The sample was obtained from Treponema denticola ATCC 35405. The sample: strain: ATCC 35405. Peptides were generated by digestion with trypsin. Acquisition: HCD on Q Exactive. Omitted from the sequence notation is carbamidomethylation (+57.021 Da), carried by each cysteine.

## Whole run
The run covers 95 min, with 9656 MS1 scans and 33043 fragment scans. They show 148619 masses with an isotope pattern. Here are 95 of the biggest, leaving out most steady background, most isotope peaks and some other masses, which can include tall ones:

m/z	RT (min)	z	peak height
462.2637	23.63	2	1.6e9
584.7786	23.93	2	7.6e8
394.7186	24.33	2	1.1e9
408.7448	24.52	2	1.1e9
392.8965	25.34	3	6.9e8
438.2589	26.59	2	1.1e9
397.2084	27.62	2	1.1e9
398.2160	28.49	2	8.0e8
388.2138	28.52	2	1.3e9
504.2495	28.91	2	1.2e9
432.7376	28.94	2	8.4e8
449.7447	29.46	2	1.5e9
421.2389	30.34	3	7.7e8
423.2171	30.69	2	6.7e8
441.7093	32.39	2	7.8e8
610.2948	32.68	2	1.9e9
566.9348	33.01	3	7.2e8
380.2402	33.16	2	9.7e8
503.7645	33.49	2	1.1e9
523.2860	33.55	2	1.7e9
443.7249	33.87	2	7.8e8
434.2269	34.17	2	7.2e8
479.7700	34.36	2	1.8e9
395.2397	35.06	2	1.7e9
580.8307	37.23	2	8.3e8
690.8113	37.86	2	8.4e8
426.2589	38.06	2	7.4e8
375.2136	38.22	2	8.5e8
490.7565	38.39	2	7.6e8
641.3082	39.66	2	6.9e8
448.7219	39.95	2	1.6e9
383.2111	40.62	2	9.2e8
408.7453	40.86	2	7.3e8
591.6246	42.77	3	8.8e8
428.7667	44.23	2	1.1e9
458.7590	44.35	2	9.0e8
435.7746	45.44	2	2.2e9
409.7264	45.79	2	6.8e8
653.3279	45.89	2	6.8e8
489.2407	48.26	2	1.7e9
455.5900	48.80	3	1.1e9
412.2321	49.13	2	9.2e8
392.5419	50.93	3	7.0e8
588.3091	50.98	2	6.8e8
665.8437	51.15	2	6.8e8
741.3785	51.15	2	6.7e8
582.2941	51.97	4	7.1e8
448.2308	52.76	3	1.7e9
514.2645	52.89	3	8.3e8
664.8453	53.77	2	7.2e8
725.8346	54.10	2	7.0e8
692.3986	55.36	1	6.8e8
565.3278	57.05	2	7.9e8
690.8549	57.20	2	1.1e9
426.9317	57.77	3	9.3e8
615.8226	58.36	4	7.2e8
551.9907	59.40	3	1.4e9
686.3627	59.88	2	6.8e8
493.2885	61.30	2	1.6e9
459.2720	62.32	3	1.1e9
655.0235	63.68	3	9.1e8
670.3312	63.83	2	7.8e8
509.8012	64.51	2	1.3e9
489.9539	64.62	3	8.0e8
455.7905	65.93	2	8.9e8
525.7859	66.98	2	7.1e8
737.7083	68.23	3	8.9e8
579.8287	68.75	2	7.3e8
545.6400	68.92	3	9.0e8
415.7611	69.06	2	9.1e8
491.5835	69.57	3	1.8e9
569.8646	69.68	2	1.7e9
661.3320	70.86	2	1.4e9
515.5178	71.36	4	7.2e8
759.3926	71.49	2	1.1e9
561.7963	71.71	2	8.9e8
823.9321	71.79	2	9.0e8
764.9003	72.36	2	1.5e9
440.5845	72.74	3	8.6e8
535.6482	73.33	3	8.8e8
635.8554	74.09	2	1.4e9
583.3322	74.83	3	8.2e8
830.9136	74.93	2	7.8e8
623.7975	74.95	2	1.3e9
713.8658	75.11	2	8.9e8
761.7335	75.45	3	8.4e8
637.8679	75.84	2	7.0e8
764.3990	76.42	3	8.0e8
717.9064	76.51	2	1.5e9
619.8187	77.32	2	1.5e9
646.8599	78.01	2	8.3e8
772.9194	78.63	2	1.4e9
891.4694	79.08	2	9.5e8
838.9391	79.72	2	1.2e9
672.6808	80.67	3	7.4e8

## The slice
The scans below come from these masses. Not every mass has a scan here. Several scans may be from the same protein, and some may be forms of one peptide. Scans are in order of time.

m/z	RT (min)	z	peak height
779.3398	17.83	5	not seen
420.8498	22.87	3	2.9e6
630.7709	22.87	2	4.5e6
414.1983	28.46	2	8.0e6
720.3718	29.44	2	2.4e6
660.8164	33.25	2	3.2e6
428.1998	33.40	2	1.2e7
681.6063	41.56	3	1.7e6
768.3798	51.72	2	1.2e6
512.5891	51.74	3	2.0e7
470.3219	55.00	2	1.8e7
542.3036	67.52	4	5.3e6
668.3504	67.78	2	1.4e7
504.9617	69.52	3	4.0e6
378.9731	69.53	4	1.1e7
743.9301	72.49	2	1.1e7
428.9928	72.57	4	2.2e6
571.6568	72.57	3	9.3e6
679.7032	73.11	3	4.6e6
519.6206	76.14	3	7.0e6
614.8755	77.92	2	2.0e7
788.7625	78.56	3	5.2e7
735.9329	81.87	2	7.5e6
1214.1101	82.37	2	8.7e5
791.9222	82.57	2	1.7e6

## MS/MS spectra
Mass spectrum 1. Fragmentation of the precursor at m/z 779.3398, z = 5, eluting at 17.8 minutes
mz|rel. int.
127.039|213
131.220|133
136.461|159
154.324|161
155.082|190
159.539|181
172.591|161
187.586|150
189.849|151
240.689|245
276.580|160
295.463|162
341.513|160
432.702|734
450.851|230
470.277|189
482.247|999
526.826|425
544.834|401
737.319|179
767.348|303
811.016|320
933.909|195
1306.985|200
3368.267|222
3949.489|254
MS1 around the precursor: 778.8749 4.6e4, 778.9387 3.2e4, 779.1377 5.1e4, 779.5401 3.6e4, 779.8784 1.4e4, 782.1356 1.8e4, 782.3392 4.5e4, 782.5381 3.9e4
Annotated peaks: nothing assigned
Peptide matches: no confident match

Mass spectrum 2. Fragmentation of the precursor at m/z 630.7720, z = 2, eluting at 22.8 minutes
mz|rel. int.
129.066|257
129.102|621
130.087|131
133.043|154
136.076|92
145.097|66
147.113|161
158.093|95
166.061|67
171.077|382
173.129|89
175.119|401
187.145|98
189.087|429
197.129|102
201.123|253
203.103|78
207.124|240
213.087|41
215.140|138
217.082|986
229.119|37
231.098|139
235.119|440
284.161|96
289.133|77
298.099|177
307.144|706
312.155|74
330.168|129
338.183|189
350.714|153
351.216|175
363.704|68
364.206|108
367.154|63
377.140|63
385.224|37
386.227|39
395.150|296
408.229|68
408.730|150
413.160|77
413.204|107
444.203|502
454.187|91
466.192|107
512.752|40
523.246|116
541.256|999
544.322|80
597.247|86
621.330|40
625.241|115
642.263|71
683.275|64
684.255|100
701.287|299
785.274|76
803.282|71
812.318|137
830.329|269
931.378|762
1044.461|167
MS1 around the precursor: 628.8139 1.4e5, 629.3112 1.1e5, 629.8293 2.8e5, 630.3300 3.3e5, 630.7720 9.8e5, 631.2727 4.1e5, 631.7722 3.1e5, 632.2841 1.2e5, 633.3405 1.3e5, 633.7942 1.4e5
Annotated peaks:
- y1 +K, 147.11
- y2 +C, 307.14
- y3 +H, 444.20
- y4 +P, 541.26
- y5 +C, 701.29
- y6 +E, 830.33
- y7 +T, 931.38
- y7^2+, 466.19
- y8 +I, 1044.46
- b2 +TD, 217.08
- b3 +I, 330.17
- y1-18, 129.10
- y1-17, 130.09
- y2-18, 289.13
- y4-18, 523.25
- y5-17, 684.26
- y6-18, 812.32
- b3-18, 312.16
- b4-18, 413.20
- a2, 189.09
- int(IT-28), 187.15
- int(IT-18), 197.13
- int(DI-28), 201.12
- int(TE-28), 203.10
- int(PH-28), 207.12
- int(TE-18), 213.09
- int(IT), 215.14
- int(DI), 229.12
- int(TE), 231.10
- int(PH), 235.12
- int(HC), 298.10
- int(CPH), 395.15
- imm(C(cam)), 133.04
Peptide matches:
1. TDITECPHCK | 99%
From: Valine--tRNA ligase (valS, Q73MZ2)

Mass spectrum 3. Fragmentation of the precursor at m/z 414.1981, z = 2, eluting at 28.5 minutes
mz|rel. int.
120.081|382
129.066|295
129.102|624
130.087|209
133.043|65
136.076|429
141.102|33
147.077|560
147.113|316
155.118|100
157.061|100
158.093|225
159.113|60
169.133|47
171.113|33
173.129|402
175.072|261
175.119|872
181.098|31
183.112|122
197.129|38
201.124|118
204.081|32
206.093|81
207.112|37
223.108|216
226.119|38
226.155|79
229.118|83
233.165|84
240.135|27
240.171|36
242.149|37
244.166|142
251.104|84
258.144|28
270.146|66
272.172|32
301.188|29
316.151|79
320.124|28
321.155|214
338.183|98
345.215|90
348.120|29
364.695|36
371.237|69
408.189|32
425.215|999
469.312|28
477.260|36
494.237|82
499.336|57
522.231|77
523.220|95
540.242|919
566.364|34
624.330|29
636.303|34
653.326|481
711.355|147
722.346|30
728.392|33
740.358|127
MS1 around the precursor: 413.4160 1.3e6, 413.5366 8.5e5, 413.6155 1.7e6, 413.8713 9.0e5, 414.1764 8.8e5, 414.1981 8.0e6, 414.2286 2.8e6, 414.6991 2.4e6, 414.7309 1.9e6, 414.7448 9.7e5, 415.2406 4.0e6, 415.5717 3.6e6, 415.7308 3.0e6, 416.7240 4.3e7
Annotated peaks:
- y1 +R, 175.12
- y2 +Y, 338.18
- y3 +S, 425.22
- y4 +D, 540.24
- y5 +L, 653.33
- y6 +S, 740.36
- b2 +SS, 175.07
- y1-17, 158.09
- y2-17, 321.16
- y3-17, 408.19
- y4-18, 522.23
- y4-17, 523.22
- y5-17, 636.30
- y6-18, 722.35
- b2-18, 157.06
- b3-18, 270.15
- a2, 147.08
- int(SL-28), 173.13
- int(SL-18), 183.11
- int(SL), 201.12
- int(SY-28), 223.11
- int(LD), 229.12
- int(SY), 251.10
- int(SLD), 316.15
- imm(Y), 136.08
Peptide matches:
1. SSLDSYR | 99%
From: Valine--tRNA ligase (valS, Q73MZ2)

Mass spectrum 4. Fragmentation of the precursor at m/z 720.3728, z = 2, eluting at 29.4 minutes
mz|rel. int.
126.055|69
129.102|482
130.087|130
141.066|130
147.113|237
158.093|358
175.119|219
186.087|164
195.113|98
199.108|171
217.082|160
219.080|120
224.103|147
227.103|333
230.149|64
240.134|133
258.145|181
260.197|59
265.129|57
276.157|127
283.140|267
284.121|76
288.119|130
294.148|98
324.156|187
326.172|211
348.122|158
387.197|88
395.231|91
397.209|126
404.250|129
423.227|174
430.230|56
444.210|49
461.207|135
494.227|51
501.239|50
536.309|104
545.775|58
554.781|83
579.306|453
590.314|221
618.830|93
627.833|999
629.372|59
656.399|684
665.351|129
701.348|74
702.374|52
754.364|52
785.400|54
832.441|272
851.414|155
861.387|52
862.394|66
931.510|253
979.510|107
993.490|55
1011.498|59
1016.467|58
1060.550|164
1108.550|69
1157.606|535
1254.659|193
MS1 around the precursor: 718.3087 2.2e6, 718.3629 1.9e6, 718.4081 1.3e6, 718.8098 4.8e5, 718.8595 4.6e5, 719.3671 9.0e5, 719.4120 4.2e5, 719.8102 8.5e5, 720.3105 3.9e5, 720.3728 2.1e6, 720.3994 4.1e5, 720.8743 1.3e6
Annotated peaks:
- y1 +K, 147.11
- y2 +E, 276.16
- y3 +K, 404.25
- y5 +GE, 590.31
- y7 +IE, 832.44
- y8 +V, 931.51
- y9 +E, 1060.55
- y10 +P, 1157.61
- y10^2+, 579.31
- y11 +P, 1254.66
- y11^2+, 627.83
- b2 +NA, 186.09
- b3 +P, 283.14
- y1-18, 129.10
- y1-17, 130.09
- y2-18, 258.15
- y6-18, 701.35
- y11-18^2+, 618.83
- b3-18, 265.13
- a2, 158.09
- int(PP), 195.11
- int(PE-28), 199.11
- int(PE), 227.10
- int(PPE), 324.16
- int(PEV), 326.17
- int(PPEV), 423.23
- int(EGEK), 444.21
- int(PPEVI), 536.31
- int(PPEVIE), 665.35
Peptide matches:
1. NAPPEVIEGEKEK | 99%
From: Valine--tRNA ligase (valS, Q73MZ2)

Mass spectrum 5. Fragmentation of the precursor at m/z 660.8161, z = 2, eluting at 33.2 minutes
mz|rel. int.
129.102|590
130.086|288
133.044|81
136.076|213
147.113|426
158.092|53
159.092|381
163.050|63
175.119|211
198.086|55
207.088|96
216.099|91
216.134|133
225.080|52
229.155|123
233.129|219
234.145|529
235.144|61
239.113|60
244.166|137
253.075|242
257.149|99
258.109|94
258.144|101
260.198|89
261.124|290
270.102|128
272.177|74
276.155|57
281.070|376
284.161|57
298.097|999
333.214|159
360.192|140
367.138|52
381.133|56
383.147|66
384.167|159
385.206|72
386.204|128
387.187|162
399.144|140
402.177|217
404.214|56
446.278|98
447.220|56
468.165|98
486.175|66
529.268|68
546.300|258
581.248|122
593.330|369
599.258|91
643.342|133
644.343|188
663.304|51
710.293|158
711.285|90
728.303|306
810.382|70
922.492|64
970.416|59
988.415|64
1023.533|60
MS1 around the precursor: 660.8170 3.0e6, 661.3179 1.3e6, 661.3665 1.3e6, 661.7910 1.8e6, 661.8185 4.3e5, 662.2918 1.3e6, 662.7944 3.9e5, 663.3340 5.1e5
Annotated peaks:
- y1 +K, 147.11
- y2 +S, 234.15
- y3 +V, 333.21
- y5 +PY, 593.33
- y8 +SIE, 922.49
- y9 +T, 1023.53
- b2 +CH, 298.10
- b3 +T, 399.14
- b4 +S, 486.18
- b5 +I, 599.26
- b6 +E, 728.30
- b8 +PY, 988.42
- y1-18, 129.10
- y1-17, 130.09
- y2-18, 216.13
- b3-18, 381.13
- b4-18, 468.17
- b5-18, 581.25
- b6-18, 710.29
- b8-18, 970.42
- a1, 133.04
- a2, 270.10
- int(PY-28), 233.13
- int(HT), 239.11
- int(PY), 261.12
- int(PYV), 360.19
- imm(Y), 136.08
Peptide matches:
1. CHTSIEPYVSK | 99%
From: Valine--tRNA ligase (valS, Q73MZ2)

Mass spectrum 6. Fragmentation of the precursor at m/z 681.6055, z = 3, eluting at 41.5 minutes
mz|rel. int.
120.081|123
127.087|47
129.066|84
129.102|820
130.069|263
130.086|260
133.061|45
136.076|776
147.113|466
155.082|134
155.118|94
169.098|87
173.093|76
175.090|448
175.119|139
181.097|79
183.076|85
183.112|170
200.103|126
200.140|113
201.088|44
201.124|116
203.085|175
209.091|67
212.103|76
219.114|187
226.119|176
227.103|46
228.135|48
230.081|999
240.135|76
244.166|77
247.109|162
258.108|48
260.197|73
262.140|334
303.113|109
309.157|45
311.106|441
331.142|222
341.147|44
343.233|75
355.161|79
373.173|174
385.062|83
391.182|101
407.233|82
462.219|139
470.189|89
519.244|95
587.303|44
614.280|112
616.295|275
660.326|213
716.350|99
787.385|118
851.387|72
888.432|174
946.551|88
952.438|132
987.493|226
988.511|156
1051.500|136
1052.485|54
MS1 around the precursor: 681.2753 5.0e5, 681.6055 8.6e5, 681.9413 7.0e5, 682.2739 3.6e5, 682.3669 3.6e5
Annotated peaks: nothing assigned
Peptide matches: unidentified

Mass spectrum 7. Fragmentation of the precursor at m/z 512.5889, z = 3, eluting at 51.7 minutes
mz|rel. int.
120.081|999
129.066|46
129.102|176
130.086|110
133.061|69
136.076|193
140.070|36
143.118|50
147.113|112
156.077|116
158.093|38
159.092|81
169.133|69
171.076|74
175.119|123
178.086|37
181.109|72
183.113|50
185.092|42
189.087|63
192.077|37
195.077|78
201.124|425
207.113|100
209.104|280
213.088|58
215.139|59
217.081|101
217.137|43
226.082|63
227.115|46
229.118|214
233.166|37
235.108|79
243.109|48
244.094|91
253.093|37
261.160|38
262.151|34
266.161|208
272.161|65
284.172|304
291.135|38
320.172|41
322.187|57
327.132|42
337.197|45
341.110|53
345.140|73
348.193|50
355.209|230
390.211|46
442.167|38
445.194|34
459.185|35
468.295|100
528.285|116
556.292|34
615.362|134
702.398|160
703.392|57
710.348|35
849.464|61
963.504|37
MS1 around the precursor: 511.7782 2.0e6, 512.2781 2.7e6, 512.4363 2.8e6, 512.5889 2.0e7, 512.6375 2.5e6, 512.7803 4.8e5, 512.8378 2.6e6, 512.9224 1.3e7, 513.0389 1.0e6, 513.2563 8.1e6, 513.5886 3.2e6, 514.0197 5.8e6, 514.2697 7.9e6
Annotated peaks:
- y1 +K, 147.11
- y2 +H, 284.17
- y3 +A, 355.21
- y4 +I, 468.30
- y5 +F, 615.36
- y6 +S, 702.40
- y7 +F, 849.46
- y8 +N, 963.50
- b2 +VE, 229.12
- b4 +TD, 445.19
- y1-18, 129.10
- y1-17, 130.09
- y2-18, 266.16
- y3-18, 337.20
- a2, 201.12
- int(AH-28), 181.11
- int(TD-28), 189.09
- int(FS-28), 207.11
- int(AH), 209.10
- int(TD), 217.08
- int(FI-28), 233.17
- int(FS), 235.11
- int(QN), 243.11
- int(DQ), 244.09
- int(FI), 261.16
- int(IAH), 322.19
- int(TDQ-18), 327.13
- int(TDQ), 345.14
- int(SFI), 348.19
- int(TDQN), 459.19
- imm(F), 120.08
Peptide matches:
1. VETDQNFSFIAHK | 99%
From: UDP-N-acetylglucosamine 1-carboxyvinyltransferase (murA, Q73Q03)

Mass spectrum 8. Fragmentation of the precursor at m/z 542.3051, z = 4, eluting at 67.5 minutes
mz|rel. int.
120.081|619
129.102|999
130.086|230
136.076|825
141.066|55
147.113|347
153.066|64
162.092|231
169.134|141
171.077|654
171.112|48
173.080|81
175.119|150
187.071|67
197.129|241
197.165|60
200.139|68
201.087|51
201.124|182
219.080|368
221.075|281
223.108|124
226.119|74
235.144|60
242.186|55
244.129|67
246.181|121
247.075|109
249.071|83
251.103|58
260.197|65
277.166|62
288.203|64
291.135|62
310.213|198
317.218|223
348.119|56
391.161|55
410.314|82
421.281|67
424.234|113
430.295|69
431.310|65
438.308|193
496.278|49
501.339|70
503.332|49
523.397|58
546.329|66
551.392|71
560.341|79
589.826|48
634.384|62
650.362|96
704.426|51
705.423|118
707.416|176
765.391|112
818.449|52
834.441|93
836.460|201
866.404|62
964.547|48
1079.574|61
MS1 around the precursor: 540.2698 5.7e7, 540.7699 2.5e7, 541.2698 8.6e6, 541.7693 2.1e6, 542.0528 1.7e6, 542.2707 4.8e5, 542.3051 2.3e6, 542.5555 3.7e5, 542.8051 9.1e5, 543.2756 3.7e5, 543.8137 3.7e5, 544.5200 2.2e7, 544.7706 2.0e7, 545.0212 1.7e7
Annotated peaks:
- y1 +K, 147.11
- y2 +V, 246.18
- y6, 560.34
- y7 +F, 707.42
- y8 +E, 836.46
- y9 +K, 964.55
- y10 +D, 1079.57
- y11^2+ +V, 589.83
- b2 +KI, 242.19
- b4 +PV, 438.31
- b5 +I, 551.39
- y1-18, 129.10
- y1-17, 130.09
- y8-18, 818.45
- b4-17, 421.28
- a4, 410.31
- a5, 523.40
- int(IPV), 310.21
- int(PVIAD), 496.28
- imm(F), 120.08
- imm(Y), 136.08
Peptide matches:
1. KIPVIADSYVDKEFGTGVVK via the M+1 peak | 99%
From: Valine--tRNA ligase (valS, Q73MZ2)

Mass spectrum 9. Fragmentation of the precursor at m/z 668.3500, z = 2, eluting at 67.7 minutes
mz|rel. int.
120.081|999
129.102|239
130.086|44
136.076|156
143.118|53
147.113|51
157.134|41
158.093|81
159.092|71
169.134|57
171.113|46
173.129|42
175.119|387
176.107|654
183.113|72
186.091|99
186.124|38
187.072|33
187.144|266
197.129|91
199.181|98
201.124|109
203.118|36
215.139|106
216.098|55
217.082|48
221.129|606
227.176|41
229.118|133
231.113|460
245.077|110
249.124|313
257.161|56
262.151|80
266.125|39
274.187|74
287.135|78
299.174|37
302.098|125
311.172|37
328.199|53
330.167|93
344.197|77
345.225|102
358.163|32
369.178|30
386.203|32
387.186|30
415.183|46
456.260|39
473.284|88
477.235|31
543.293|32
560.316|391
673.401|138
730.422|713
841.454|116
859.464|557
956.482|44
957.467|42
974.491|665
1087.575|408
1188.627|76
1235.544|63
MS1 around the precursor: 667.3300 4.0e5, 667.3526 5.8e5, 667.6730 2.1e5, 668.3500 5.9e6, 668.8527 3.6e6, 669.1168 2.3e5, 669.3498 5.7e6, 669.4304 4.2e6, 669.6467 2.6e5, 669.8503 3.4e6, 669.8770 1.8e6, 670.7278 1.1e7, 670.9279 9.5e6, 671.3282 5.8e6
Annotated peaks:
- y1 +R, 175.12
- y2 +V, 274.19
- y3 +A, 345.23
- y4 +Q, 473.28
- y5 +S, 560.32
- y6 +L, 673.40
- y7 +G, 730.42
- y8 +E, 859.46
- y9 +D, 974.49
- y10 +L, 1087.58
- y11 +T, 1188.63
- b2 +FT, 249.12
- b4 +LD, 477.24
- y1-17, 158.09
- y2-17, 257.16
- y3-17, 328.20
- y4-17, 456.26
- y5-17, 543.29
- y8-18, 841.45
- y9-18, 956.48
- y9-17, 957.47
- b2-18, 231.11
- b3-18, 344.20
- a2, 221.13
- int(GL-28), 143.12
- int(GL), 171.11
- int(LS-28), 173.13
- int(LS-18), 183.11
- int(EG), 187.07
- int(TL-28), 187.14
- int(TL-18), 197.13
- int(LS), 201.12
- int(TL), 215.14
- int(SQ), 216.10
- int(DE-28), 217.08
- int(LD), 229.12
- int(DE), 245.08
- int(SQA), 287.14
- int(QAV), 299.17
- int(DEG), 302.10
- int(TLD), 330.17
- int(LDE), 358.16
- int(GLSQ), 386.20
- int(EGLS), 387.19
- int(LDEG), 415.18
- imm(F), 120.08
Peptide matches:
1. FTLDEGLSQAVR | 99%
From: Valine--tRNA ligase (valS, Q73MZ2)

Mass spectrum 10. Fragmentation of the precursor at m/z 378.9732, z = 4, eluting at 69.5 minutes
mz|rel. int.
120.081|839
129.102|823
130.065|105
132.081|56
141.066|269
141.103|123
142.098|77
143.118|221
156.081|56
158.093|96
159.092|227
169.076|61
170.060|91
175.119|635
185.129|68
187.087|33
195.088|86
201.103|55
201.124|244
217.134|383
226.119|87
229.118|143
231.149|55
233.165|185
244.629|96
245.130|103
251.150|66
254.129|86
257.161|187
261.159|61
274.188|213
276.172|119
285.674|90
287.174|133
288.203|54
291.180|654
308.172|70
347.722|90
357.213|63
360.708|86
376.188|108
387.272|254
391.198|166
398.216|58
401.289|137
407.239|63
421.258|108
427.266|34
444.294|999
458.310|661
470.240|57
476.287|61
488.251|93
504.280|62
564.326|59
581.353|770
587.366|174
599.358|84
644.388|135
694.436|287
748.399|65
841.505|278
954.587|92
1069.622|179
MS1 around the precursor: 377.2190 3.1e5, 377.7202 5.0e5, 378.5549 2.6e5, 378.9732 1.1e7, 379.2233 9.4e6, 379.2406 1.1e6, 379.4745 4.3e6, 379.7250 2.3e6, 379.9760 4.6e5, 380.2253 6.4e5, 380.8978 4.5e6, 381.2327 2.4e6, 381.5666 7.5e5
Annotated peaks:
- y1 +R, 175.12
- y2 +V, 274.19
- y3 +L, 387.27
- y4 +G, 444.29
- y5 +H, 581.35
- y5^2+, 291.18
- y6 +I, 694.44
- y6^2+, 347.72
- y7 +F, 841.51
- y7^2+, 421.26
- y8 +I, 954.59
- y9 +D, 1069.62
- y9^3+, 357.21
- y10^2+ +K, 599.36
- y1-17, 158.09
- y2-17, 257.16
- y4-17, 427.27
- y5-17, 564.33
- a2, 141.10
- int(HG), 195.09
- int(DI-28), 201.12
- int(PF-28), 217.13
- int(DI), 229.12
- int(IF-28), 233.17
- int(PF), 245.13
- int(IH), 251.15
- int(IF), 261.16
- int(FK), 276.17
- int(IHG), 308.17
- int(DIF), 376.19
- int(FKD), 391.20
- int(HGLV), 407.24
- int(PFKD), 488.25
- int(FKDI), 504.28
- int(PFKDIF), 748.40
- imm(F), 120.08
Peptide matches:
1. APFKDIFIHGLVR | 99%
From: Valine--tRNA ligase (valS, Q73MZ2)

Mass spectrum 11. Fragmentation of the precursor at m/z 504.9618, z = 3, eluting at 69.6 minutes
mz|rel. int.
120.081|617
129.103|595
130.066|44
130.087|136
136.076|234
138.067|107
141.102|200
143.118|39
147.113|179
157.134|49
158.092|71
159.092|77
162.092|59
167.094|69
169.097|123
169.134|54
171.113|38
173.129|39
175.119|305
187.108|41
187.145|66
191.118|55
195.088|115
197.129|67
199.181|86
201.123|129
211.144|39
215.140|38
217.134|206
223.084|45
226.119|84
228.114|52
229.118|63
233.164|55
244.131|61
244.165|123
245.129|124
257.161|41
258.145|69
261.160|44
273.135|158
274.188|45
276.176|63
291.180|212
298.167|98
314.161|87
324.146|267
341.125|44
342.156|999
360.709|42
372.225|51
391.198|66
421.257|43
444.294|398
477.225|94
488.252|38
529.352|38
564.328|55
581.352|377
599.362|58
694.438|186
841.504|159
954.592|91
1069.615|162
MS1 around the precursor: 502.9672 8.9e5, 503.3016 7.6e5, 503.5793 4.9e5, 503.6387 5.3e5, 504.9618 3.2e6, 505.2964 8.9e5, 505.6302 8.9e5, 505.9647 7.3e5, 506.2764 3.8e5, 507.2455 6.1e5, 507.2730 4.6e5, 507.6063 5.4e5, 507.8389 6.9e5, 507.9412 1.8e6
The same neutral mass as scan 10, at another charge and at about the same time. Recurring here: scan 10's y5, y5^2+, y6, y7, y7^2+, y8, y9 and y10^2+.
Annotated peaks:
- y1 +R, 175.12
- y2 +V, 274.19
- y4 +GL, 444.29
- y5 +H, 581.35
- y5^2+, 291.18
- y6 +I, 694.44
- y7 +F, 841.50
- y7^2+, 421.26
- y8 +I, 954.59
- y9 +D, 1069.62
- y10^2+ +K, 599.36
- b2 +AP, 169.10
- y1-17, 158.09
- y2-17, 257.16
- y5-17, 564.33
- a2, 141.10
- int(FKD), 391.20
- int(PFKD), 488.25
- imm(F), 120.08
Peptide matches:
1. APFKDIFIHGLVR | 99%
From: Valine--tRNA ligase (valS, Q73MZ2)

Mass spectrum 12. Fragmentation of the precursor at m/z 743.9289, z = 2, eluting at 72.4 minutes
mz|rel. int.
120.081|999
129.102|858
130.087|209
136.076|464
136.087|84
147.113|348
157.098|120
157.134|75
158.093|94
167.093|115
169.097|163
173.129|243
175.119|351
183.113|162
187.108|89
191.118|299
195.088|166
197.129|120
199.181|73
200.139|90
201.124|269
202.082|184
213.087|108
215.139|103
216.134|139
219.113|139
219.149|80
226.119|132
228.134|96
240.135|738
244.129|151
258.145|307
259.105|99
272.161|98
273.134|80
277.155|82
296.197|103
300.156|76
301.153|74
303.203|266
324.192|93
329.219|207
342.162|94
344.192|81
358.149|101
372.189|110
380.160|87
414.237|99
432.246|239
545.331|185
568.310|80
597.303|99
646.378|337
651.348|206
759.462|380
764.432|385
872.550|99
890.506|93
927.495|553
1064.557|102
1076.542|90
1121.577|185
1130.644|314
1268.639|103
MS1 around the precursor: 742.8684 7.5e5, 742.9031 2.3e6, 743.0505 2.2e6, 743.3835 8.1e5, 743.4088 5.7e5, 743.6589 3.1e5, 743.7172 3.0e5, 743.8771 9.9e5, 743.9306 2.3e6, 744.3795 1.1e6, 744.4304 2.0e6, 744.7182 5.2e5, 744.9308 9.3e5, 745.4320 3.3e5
Annotated peaks:
- y1 +K, 147.11
- y3 +GV, 303.20
- y4 +E, 432.25
- y5 +I, 545.33
- y6 +T, 646.38
- y7 +L, 759.46
- y8 +I, 872.55
- y11 +GSN, 1130.64
- b2 +IS, 201.12
- b3 +G, 258.15
- b5 +VG, 414.24
- y1-18, 129.10
- y1-17, 130.09
- b2-18, 183.11
- b3-18, 240.14
- b7-18, 597.30
- a2, 173.13
- int(SGV-18), 226.12
- int(SGV), 244.13
- int(GSN), 259.11
- int(IEG), 300.16
- int(SGVG), 301.15
- int(GSNI), 372.19
Peptide matches:
1. ISGVGSNILTIEGVK | 99%
From: UDP-N-acetylglucosamine 1-carboxyvinyltransferase (murA, Q73Q03)

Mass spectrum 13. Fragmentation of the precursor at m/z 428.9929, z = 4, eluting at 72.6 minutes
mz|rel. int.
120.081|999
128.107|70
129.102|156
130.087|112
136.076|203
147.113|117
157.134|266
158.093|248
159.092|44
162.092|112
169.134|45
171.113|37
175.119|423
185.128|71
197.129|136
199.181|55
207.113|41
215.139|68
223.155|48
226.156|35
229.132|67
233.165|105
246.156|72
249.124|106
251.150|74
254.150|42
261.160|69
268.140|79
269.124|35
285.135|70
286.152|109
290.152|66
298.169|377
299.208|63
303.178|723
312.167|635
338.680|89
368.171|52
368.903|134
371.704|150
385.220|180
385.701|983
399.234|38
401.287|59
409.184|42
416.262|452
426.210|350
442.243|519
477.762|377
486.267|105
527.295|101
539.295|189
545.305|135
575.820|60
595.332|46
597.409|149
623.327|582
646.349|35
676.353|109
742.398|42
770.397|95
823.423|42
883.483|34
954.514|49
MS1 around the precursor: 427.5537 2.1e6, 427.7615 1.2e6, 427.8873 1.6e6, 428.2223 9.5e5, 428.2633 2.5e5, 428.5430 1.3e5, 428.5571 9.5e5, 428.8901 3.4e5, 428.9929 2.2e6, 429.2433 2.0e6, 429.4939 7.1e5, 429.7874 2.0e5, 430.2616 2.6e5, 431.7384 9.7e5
Annotated peaks:
- y1 +R, 175.12
- y2 +A, 246.16
- y3 +G, 303.18
- y4 +L, 416.26
- y5 +E, 545.31
- y6 +T, 646.35
- b3 +RLD, 385.22
- b4 +T, 486.27
- b5 +H, 623.33
- b5^2+, 312.17
- b6 +F, 770.40
- b6^2+, 385.70
- b7 +L, 883.48
- b7^2+, 442.24
- b8 +A, 954.51
- b8^2+, 477.76
- y1-17, 158.09
- y2-17, 229.13
- y3-17, 286.15
- y4-17, 399.23
- y5-18, 527.30
- b10-18^2+, 575.82
- a5, 595.33
- a6, 742.40
- int(LA-28), 157.13
- int(LG), 171.11
- int(LA), 185.13
- int(LT-18), 197.13
- int(LT), 215.14
- int(FL-28), 233.17
- int(FL), 261.16
- int(HF), 285.14
- imm(F), 120.08
Peptide matches:
1. RLDTHFLALTELGAR | 99%
From: UDP-N-acetylglucosamine 1-carboxyvinyltransferase (murA, Q73Q03)

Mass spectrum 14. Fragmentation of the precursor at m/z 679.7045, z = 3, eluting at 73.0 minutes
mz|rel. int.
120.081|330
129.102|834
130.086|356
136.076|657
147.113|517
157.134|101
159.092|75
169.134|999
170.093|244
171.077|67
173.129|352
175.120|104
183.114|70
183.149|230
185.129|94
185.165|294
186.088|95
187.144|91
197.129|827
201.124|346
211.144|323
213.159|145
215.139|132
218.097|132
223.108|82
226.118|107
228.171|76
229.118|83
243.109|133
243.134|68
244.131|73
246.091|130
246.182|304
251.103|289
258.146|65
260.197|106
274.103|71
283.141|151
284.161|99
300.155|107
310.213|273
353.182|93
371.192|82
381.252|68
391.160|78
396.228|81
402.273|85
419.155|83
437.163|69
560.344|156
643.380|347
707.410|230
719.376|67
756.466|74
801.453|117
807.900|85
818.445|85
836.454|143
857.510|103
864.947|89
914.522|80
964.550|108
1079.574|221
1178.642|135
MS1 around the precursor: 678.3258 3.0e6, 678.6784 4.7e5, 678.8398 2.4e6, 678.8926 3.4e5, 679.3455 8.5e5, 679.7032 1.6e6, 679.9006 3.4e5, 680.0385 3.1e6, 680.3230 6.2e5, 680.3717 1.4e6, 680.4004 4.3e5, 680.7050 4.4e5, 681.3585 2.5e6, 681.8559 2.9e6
Annotated peaks:
- y1 +K, 147.11
- y2 +V, 246.18
- y3^2+ +V, 173.13
- y4 +G, 402.27
- y6 +GT, 560.34
- y7 +F, 707.41
- y8 +E, 836.45
- y9 +K, 964.55
- y10 +D, 1079.57
- y11 +V, 1178.64
- y15^2+, 807.90
- b2 +IP, 211.14
- b3 +V, 310.21
- y1-18, 129.10
- y1-17, 130.09
- y2-18, 228.17
- y8-18, 818.45
- a2, 183.15
- int(TGV), 258.15
- int(ADS), 274.10
- int(IAD), 300.16
- int(PVIA), 381.25
- imm(F), 120.08
- imm(Y), 136.08
Peptide matches:
1. IPVIADSYVDKEFGTGVVK | 99%
From: Valine--tRNA ligase (valS, Q73MZ2)

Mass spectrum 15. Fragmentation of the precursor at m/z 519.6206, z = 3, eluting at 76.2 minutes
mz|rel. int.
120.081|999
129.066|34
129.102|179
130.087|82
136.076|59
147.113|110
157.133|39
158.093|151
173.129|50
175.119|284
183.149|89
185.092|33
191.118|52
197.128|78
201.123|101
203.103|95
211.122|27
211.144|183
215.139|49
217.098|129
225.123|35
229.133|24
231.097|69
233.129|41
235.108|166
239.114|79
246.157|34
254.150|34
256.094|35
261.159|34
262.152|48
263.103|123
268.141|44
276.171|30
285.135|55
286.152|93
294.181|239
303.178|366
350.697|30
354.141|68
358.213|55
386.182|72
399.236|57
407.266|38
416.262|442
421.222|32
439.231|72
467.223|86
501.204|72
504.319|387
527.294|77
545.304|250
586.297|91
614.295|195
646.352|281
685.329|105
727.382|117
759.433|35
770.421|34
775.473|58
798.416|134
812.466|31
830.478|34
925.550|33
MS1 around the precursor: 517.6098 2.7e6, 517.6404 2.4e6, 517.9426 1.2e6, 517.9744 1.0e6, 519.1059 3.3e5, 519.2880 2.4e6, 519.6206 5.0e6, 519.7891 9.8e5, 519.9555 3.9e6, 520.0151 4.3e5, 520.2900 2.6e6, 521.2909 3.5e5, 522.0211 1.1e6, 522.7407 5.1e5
Relative to scan 13, the neutral mass is about 156.10 Da lighter. Shared peaks include that scan's y1, y2, y3, y4, y5 and y6. Shifted by that mass: scan 13's b5 to 467.22 (b4 here), b6 to 614.30 (b5 here), b7 to 727.38 (b6 here), b8 to 798.42 (b7 here).
Annotated peaks:
- y1 +R, 175.12
- y2 +A, 246.16
- y3 +G, 303.18
- y4 +L, 416.26
- y5 +E, 545.30
- y6 +T, 646.35
- y7 +L, 759.43
- y8 +A, 830.48
- b4, 467.22
- b5 +F, 614.30
- b6 +L, 727.38
- b7 +A, 798.42
- y1-17, 158.09
- y2-17, 229.13
- y3-17, 286.15
- y4-17, 399.24
- y5-18, 527.29
- y8-18, 812.47
- y9-18, 925.55
- a2, 201.12
- a4, 439.23
- a5, 586.30
- a7, 770.42
- int(GA), 129.07
- int(LT-18), 197.13
- int(TE-28), 203.10
- int(LT), 215.14
- int(TE), 231.10
- int(TH), 239.11
- int(FL), 261.16
- int(HF), 285.14
- int(DTH), 354.14
- int(THF), 386.18
- imm(F), 120.08
Peptide matches:
1. LDTHFLALTELGAR | 98%
From: UDP-N-acetylglucosamine 1-carboxyvinyltransferase (murA, Q73Q03)

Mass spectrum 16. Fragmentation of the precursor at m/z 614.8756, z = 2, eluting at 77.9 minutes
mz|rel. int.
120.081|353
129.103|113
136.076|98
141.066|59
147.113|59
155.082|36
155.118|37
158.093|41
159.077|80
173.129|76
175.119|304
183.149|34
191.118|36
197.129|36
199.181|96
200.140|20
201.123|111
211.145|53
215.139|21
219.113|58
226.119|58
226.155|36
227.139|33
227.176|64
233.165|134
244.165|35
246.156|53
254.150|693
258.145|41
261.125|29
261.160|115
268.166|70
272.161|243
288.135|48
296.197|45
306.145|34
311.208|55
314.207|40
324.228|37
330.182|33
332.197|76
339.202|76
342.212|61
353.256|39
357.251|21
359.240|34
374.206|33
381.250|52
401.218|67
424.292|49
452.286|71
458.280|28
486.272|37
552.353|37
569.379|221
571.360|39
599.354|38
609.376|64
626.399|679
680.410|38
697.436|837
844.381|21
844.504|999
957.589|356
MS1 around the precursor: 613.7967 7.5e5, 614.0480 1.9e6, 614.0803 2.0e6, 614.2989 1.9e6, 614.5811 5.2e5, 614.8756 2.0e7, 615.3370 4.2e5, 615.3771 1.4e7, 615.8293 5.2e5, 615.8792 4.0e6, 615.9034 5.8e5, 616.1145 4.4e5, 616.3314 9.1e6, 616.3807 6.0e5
Annotated peaks:
- y1 +R, 175.12
- y2 +A, 246.16
- y3 +L, 359.24
- y5 +PL, 569.38
- y6 +G, 626.40
- y7 +A, 697.44
- y8 +F, 844.50
- y9 +L, 957.59
- b2 +AS, 159.08
- b3 +I, 272.16
- y1-17, 158.09
- y3-17, 342.21
- y5-17, 552.35
- y6-17, 609.38
- y7-17, 680.41
- b2-18, 141.07
- b3-18, 254.15
- a3, 244.17
- int(GP), 155.08
- int(SI-28), 173.13
- int(PL-28), 183.15
- int(FA-28), 191.12
- int(IL-28), 199.18
- int(SI), 201.12
- int(PL), 211.15
- int(FA), 219.11
- int(AGP), 226.12
- int(IL), 227.18
- int(LF-28), 233.17
- int(LF), 261.16
- int(GPL), 268.17
- int(SIL-18), 296.20
- int(SIL), 314.21
- int(PLL), 324.23
- int(LFA), 332.20
- int(AGPL), 339.20
- int(GPLL), 381.25
- imm(F), 120.08
Peptide matches:
1. ASILFAGPLLAR | 99%
From: UDP-N-acetylglucosamine 1-carboxyvinyltransferase (murA, Q73Q03)

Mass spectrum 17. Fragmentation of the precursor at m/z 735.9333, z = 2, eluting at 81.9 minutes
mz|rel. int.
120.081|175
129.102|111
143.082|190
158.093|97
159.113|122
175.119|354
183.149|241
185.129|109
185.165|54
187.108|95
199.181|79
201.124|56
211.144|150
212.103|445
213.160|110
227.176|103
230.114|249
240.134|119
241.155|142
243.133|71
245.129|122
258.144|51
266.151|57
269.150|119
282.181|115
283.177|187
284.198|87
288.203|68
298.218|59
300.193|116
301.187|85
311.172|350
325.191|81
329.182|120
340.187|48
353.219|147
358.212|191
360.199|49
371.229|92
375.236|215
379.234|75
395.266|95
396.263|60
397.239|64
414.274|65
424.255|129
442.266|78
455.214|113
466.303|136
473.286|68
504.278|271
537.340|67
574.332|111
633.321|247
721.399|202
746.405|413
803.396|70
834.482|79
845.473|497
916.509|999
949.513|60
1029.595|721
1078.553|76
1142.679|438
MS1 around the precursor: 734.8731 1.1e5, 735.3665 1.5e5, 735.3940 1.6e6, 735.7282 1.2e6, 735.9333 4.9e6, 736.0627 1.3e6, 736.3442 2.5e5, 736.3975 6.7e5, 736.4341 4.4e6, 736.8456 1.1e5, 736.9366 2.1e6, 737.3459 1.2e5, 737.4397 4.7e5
Annotated peaks:
- y1 +R, 175.12
- y2 +L, 288.20
- y3 +S, 375.24
- y4 +E, 504.28
- y5 +E, 633.32
- y6 +L, 746.41
- y7 +V, 845.47
- y8 +A, 916.51
- y9 +L, 1029.60
- y10 +L, 1142.68
- b2 +AA, 143.08
- b3 +S, 230.11
- b4 +V, 329.18
- b5 +L, 442.27
- y1-17, 158.09
- y3-17, 358.21
- b3-18, 212.10
- b4-18, 311.17
- b5-18, 424.26
- b6-18, 537.34
- a4, 301.19
- a5, 414.27
- int(SV-28), 159.11
- int(LA), 185.13
- int(VL-28), 185.17
- int(SV), 187.11
- int(LL-28), 199.18
- int(SL), 201.12
- int(VL), 213.16
- int(LL), 227.18
- int(ASV-18), 240.13
- int(LE), 243.13
- int(ASV), 258.14
- int(SVL-18), 282.18
- int(LAV), 284.20
- int(SVL), 300.19
- int(ASVL), 371.23
Peptide matches:
1. AASVLLAVLEESLR | 99%
From: Valine--tRNA ligase (valS, Q73MZ2)

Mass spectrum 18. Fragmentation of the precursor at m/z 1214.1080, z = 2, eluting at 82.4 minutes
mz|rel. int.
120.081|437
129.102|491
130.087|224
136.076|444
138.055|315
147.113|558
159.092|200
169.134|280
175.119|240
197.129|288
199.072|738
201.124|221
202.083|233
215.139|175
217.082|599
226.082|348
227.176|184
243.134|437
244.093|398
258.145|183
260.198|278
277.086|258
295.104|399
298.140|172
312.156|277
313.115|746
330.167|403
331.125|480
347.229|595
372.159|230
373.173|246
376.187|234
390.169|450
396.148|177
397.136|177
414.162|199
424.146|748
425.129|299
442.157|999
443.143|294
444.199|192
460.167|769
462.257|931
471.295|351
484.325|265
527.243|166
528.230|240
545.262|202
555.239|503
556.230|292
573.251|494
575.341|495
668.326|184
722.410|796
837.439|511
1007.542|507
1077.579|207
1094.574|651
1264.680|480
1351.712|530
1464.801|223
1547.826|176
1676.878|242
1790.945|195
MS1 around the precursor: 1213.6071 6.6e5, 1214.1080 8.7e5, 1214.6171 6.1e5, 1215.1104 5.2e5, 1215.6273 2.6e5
Annotated peaks:
- y1 +K, 147.11
- y2 +L, 260.20
- y3 +S, 347.23
- y4 +D, 462.26
- y5 +I, 575.34
- y6 +F, 722.41
- y7 +D, 837.44
- y9 +GL, 1007.54
- y10 +S, 1094.57
- y12 +GL, 1264.68
- y13 +S, 1351.71
- y14 +L, 1464.80
- b2 +EN, 244.09
- b3 +S, 331.13
- b4 +E, 460.17
- b5 +I, 573.25
- y1-18, 129.10
- y1-17, 130.09
- y15-64, 1547.83
- y16-64, 1676.88
- b2-18, 226.08
- b3-18, 313.12
- b4-18, 442.16
- b4-17, 443.14
- b5-18, 555.24
- b5-17, 556.23
- b6-18, 668.33
- int(SE-18), 199.07
- int(LS), 201.12
- int(NS), 202.08
- int(EI-28), 215.14
- int(SE), 217.08
- int(II), 227.18
- int(EI), 243.13
- int(LSG), 258.15
- int(EM(ox)), 277.09
- int(SEI-18), 312.16
- int(SEI), 330.17
- int(IEM(ox)-18), 372.16
- int(SGLD), 373.17
- int(LDF), 376.19
- int(IEM(ox)), 390.17
- imm(F), 120.08
Peptide matches:
1. ENSEIIEM(ox)LSGLSGLDFIDSLK via the M+1 peak | 99%
From: Valine--tRNA ligase (valS, Q73MZ2)

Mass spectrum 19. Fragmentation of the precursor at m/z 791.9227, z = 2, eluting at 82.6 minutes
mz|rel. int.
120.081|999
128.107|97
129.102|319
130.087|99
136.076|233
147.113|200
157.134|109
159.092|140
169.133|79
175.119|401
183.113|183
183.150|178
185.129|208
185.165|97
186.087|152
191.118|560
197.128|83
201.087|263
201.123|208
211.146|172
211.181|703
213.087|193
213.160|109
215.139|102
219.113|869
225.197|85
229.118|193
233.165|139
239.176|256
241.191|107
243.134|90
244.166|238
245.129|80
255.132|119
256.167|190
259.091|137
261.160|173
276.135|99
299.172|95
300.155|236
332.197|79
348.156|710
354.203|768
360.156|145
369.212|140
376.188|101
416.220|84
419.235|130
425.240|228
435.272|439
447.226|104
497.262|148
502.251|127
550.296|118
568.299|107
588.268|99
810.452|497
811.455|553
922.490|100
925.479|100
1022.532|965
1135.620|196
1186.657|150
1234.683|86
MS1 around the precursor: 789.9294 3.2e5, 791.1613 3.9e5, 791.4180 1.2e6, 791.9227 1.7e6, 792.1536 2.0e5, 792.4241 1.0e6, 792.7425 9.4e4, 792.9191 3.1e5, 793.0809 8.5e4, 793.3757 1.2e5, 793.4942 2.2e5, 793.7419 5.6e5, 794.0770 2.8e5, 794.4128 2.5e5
Annotated peaks:
- y1 +R, 175.12
- y3 +FI, 435.27
- y4 +D, 550.30
- y6 +FL, 810.45
- y7 +D, 925.48
- y8 +P, 1022.53
- y9 +L, 1135.62
- y10 +V, 1234.68
- b2 +FA, 219.11
- b3 +E, 348.16
- b4 +V, 447.23
- a2, 191.12
- int(AEV), 300.16
- int(PDF), 360.16
- int(DFL), 376.19
- int(VLPD), 425.24
- int(PDFLD), 588.27
- imm(F), 120.08
- y6 iso1, 811.46
Peptide matches:
1. FAEVLPDFLDFIR via the M+1 peak | 99%
From: DNA polymerase III domain protein (TDE_1999, Q73L66)

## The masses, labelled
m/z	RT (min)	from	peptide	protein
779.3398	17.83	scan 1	unlabelled	-
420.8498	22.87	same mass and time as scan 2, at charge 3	TDITECPHCK	valS
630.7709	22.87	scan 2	TDITECPHCK	valS
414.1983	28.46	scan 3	SSLDSYR	valS
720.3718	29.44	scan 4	NAPPEVIEGEKEK	valS
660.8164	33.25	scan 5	CHTSIEPYVSK	valS
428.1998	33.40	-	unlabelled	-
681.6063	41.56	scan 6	unlabelled	-
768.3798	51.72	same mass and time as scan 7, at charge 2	VETDQNFSFIAHK	murA
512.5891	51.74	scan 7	VETDQNFSFIAHK	murA
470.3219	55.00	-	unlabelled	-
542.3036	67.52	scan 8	KIPVIADSYVDKEFGTGVVK via the M+1 peak	valS
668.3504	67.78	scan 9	FTLDEGLSQAVR	valS
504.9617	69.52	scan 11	APFKDIFIHGLVR	valS
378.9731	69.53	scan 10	APFKDIFIHGLVR	valS
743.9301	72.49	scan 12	ISGVGSNILTIEGVK	murA
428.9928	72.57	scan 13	RLDTHFLALTELGAR	murA
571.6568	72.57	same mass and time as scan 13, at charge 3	RLDTHFLALTELGAR	murA
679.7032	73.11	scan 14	IPVIADSYVDKEFGTGVVK	valS
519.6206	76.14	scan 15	LDTHFLALTELGAR	murA
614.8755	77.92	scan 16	ASILFAGPLLAR	murA
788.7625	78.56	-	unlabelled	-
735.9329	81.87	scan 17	AASVLLAVLEESLR	valS
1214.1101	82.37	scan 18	ENSEIIEM(ox)LSGLSGLDFIDSLK via the M+1 peak	valS
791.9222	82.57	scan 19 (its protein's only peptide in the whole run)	FAEVLPDFLDFIR via the M+1 peak	DNA polymerase III domain protein (Q73L66) (rests on one peptide)

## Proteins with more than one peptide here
- Scans 2, 3, 4, 5, 8, 9, 10, 11, 14, 17 and 18: 10 peptides of Valine--tRNA ligase (valS, Q73MZ2). These scans cover residues 152-163, 271-290, 366-376, 447-456, 524-536, 645-651, 690-703, 798-819 and 878-890 of its 909 residues.
- Scans 7, 12, 13, 15 and 16: 5 peptides of UDP-N-acetylglucosamine 1-carboxyvinyltransferase (murA, Q73Q03). These scans cover residues 94-105, 123-150 and 205-219 of its 426 residues.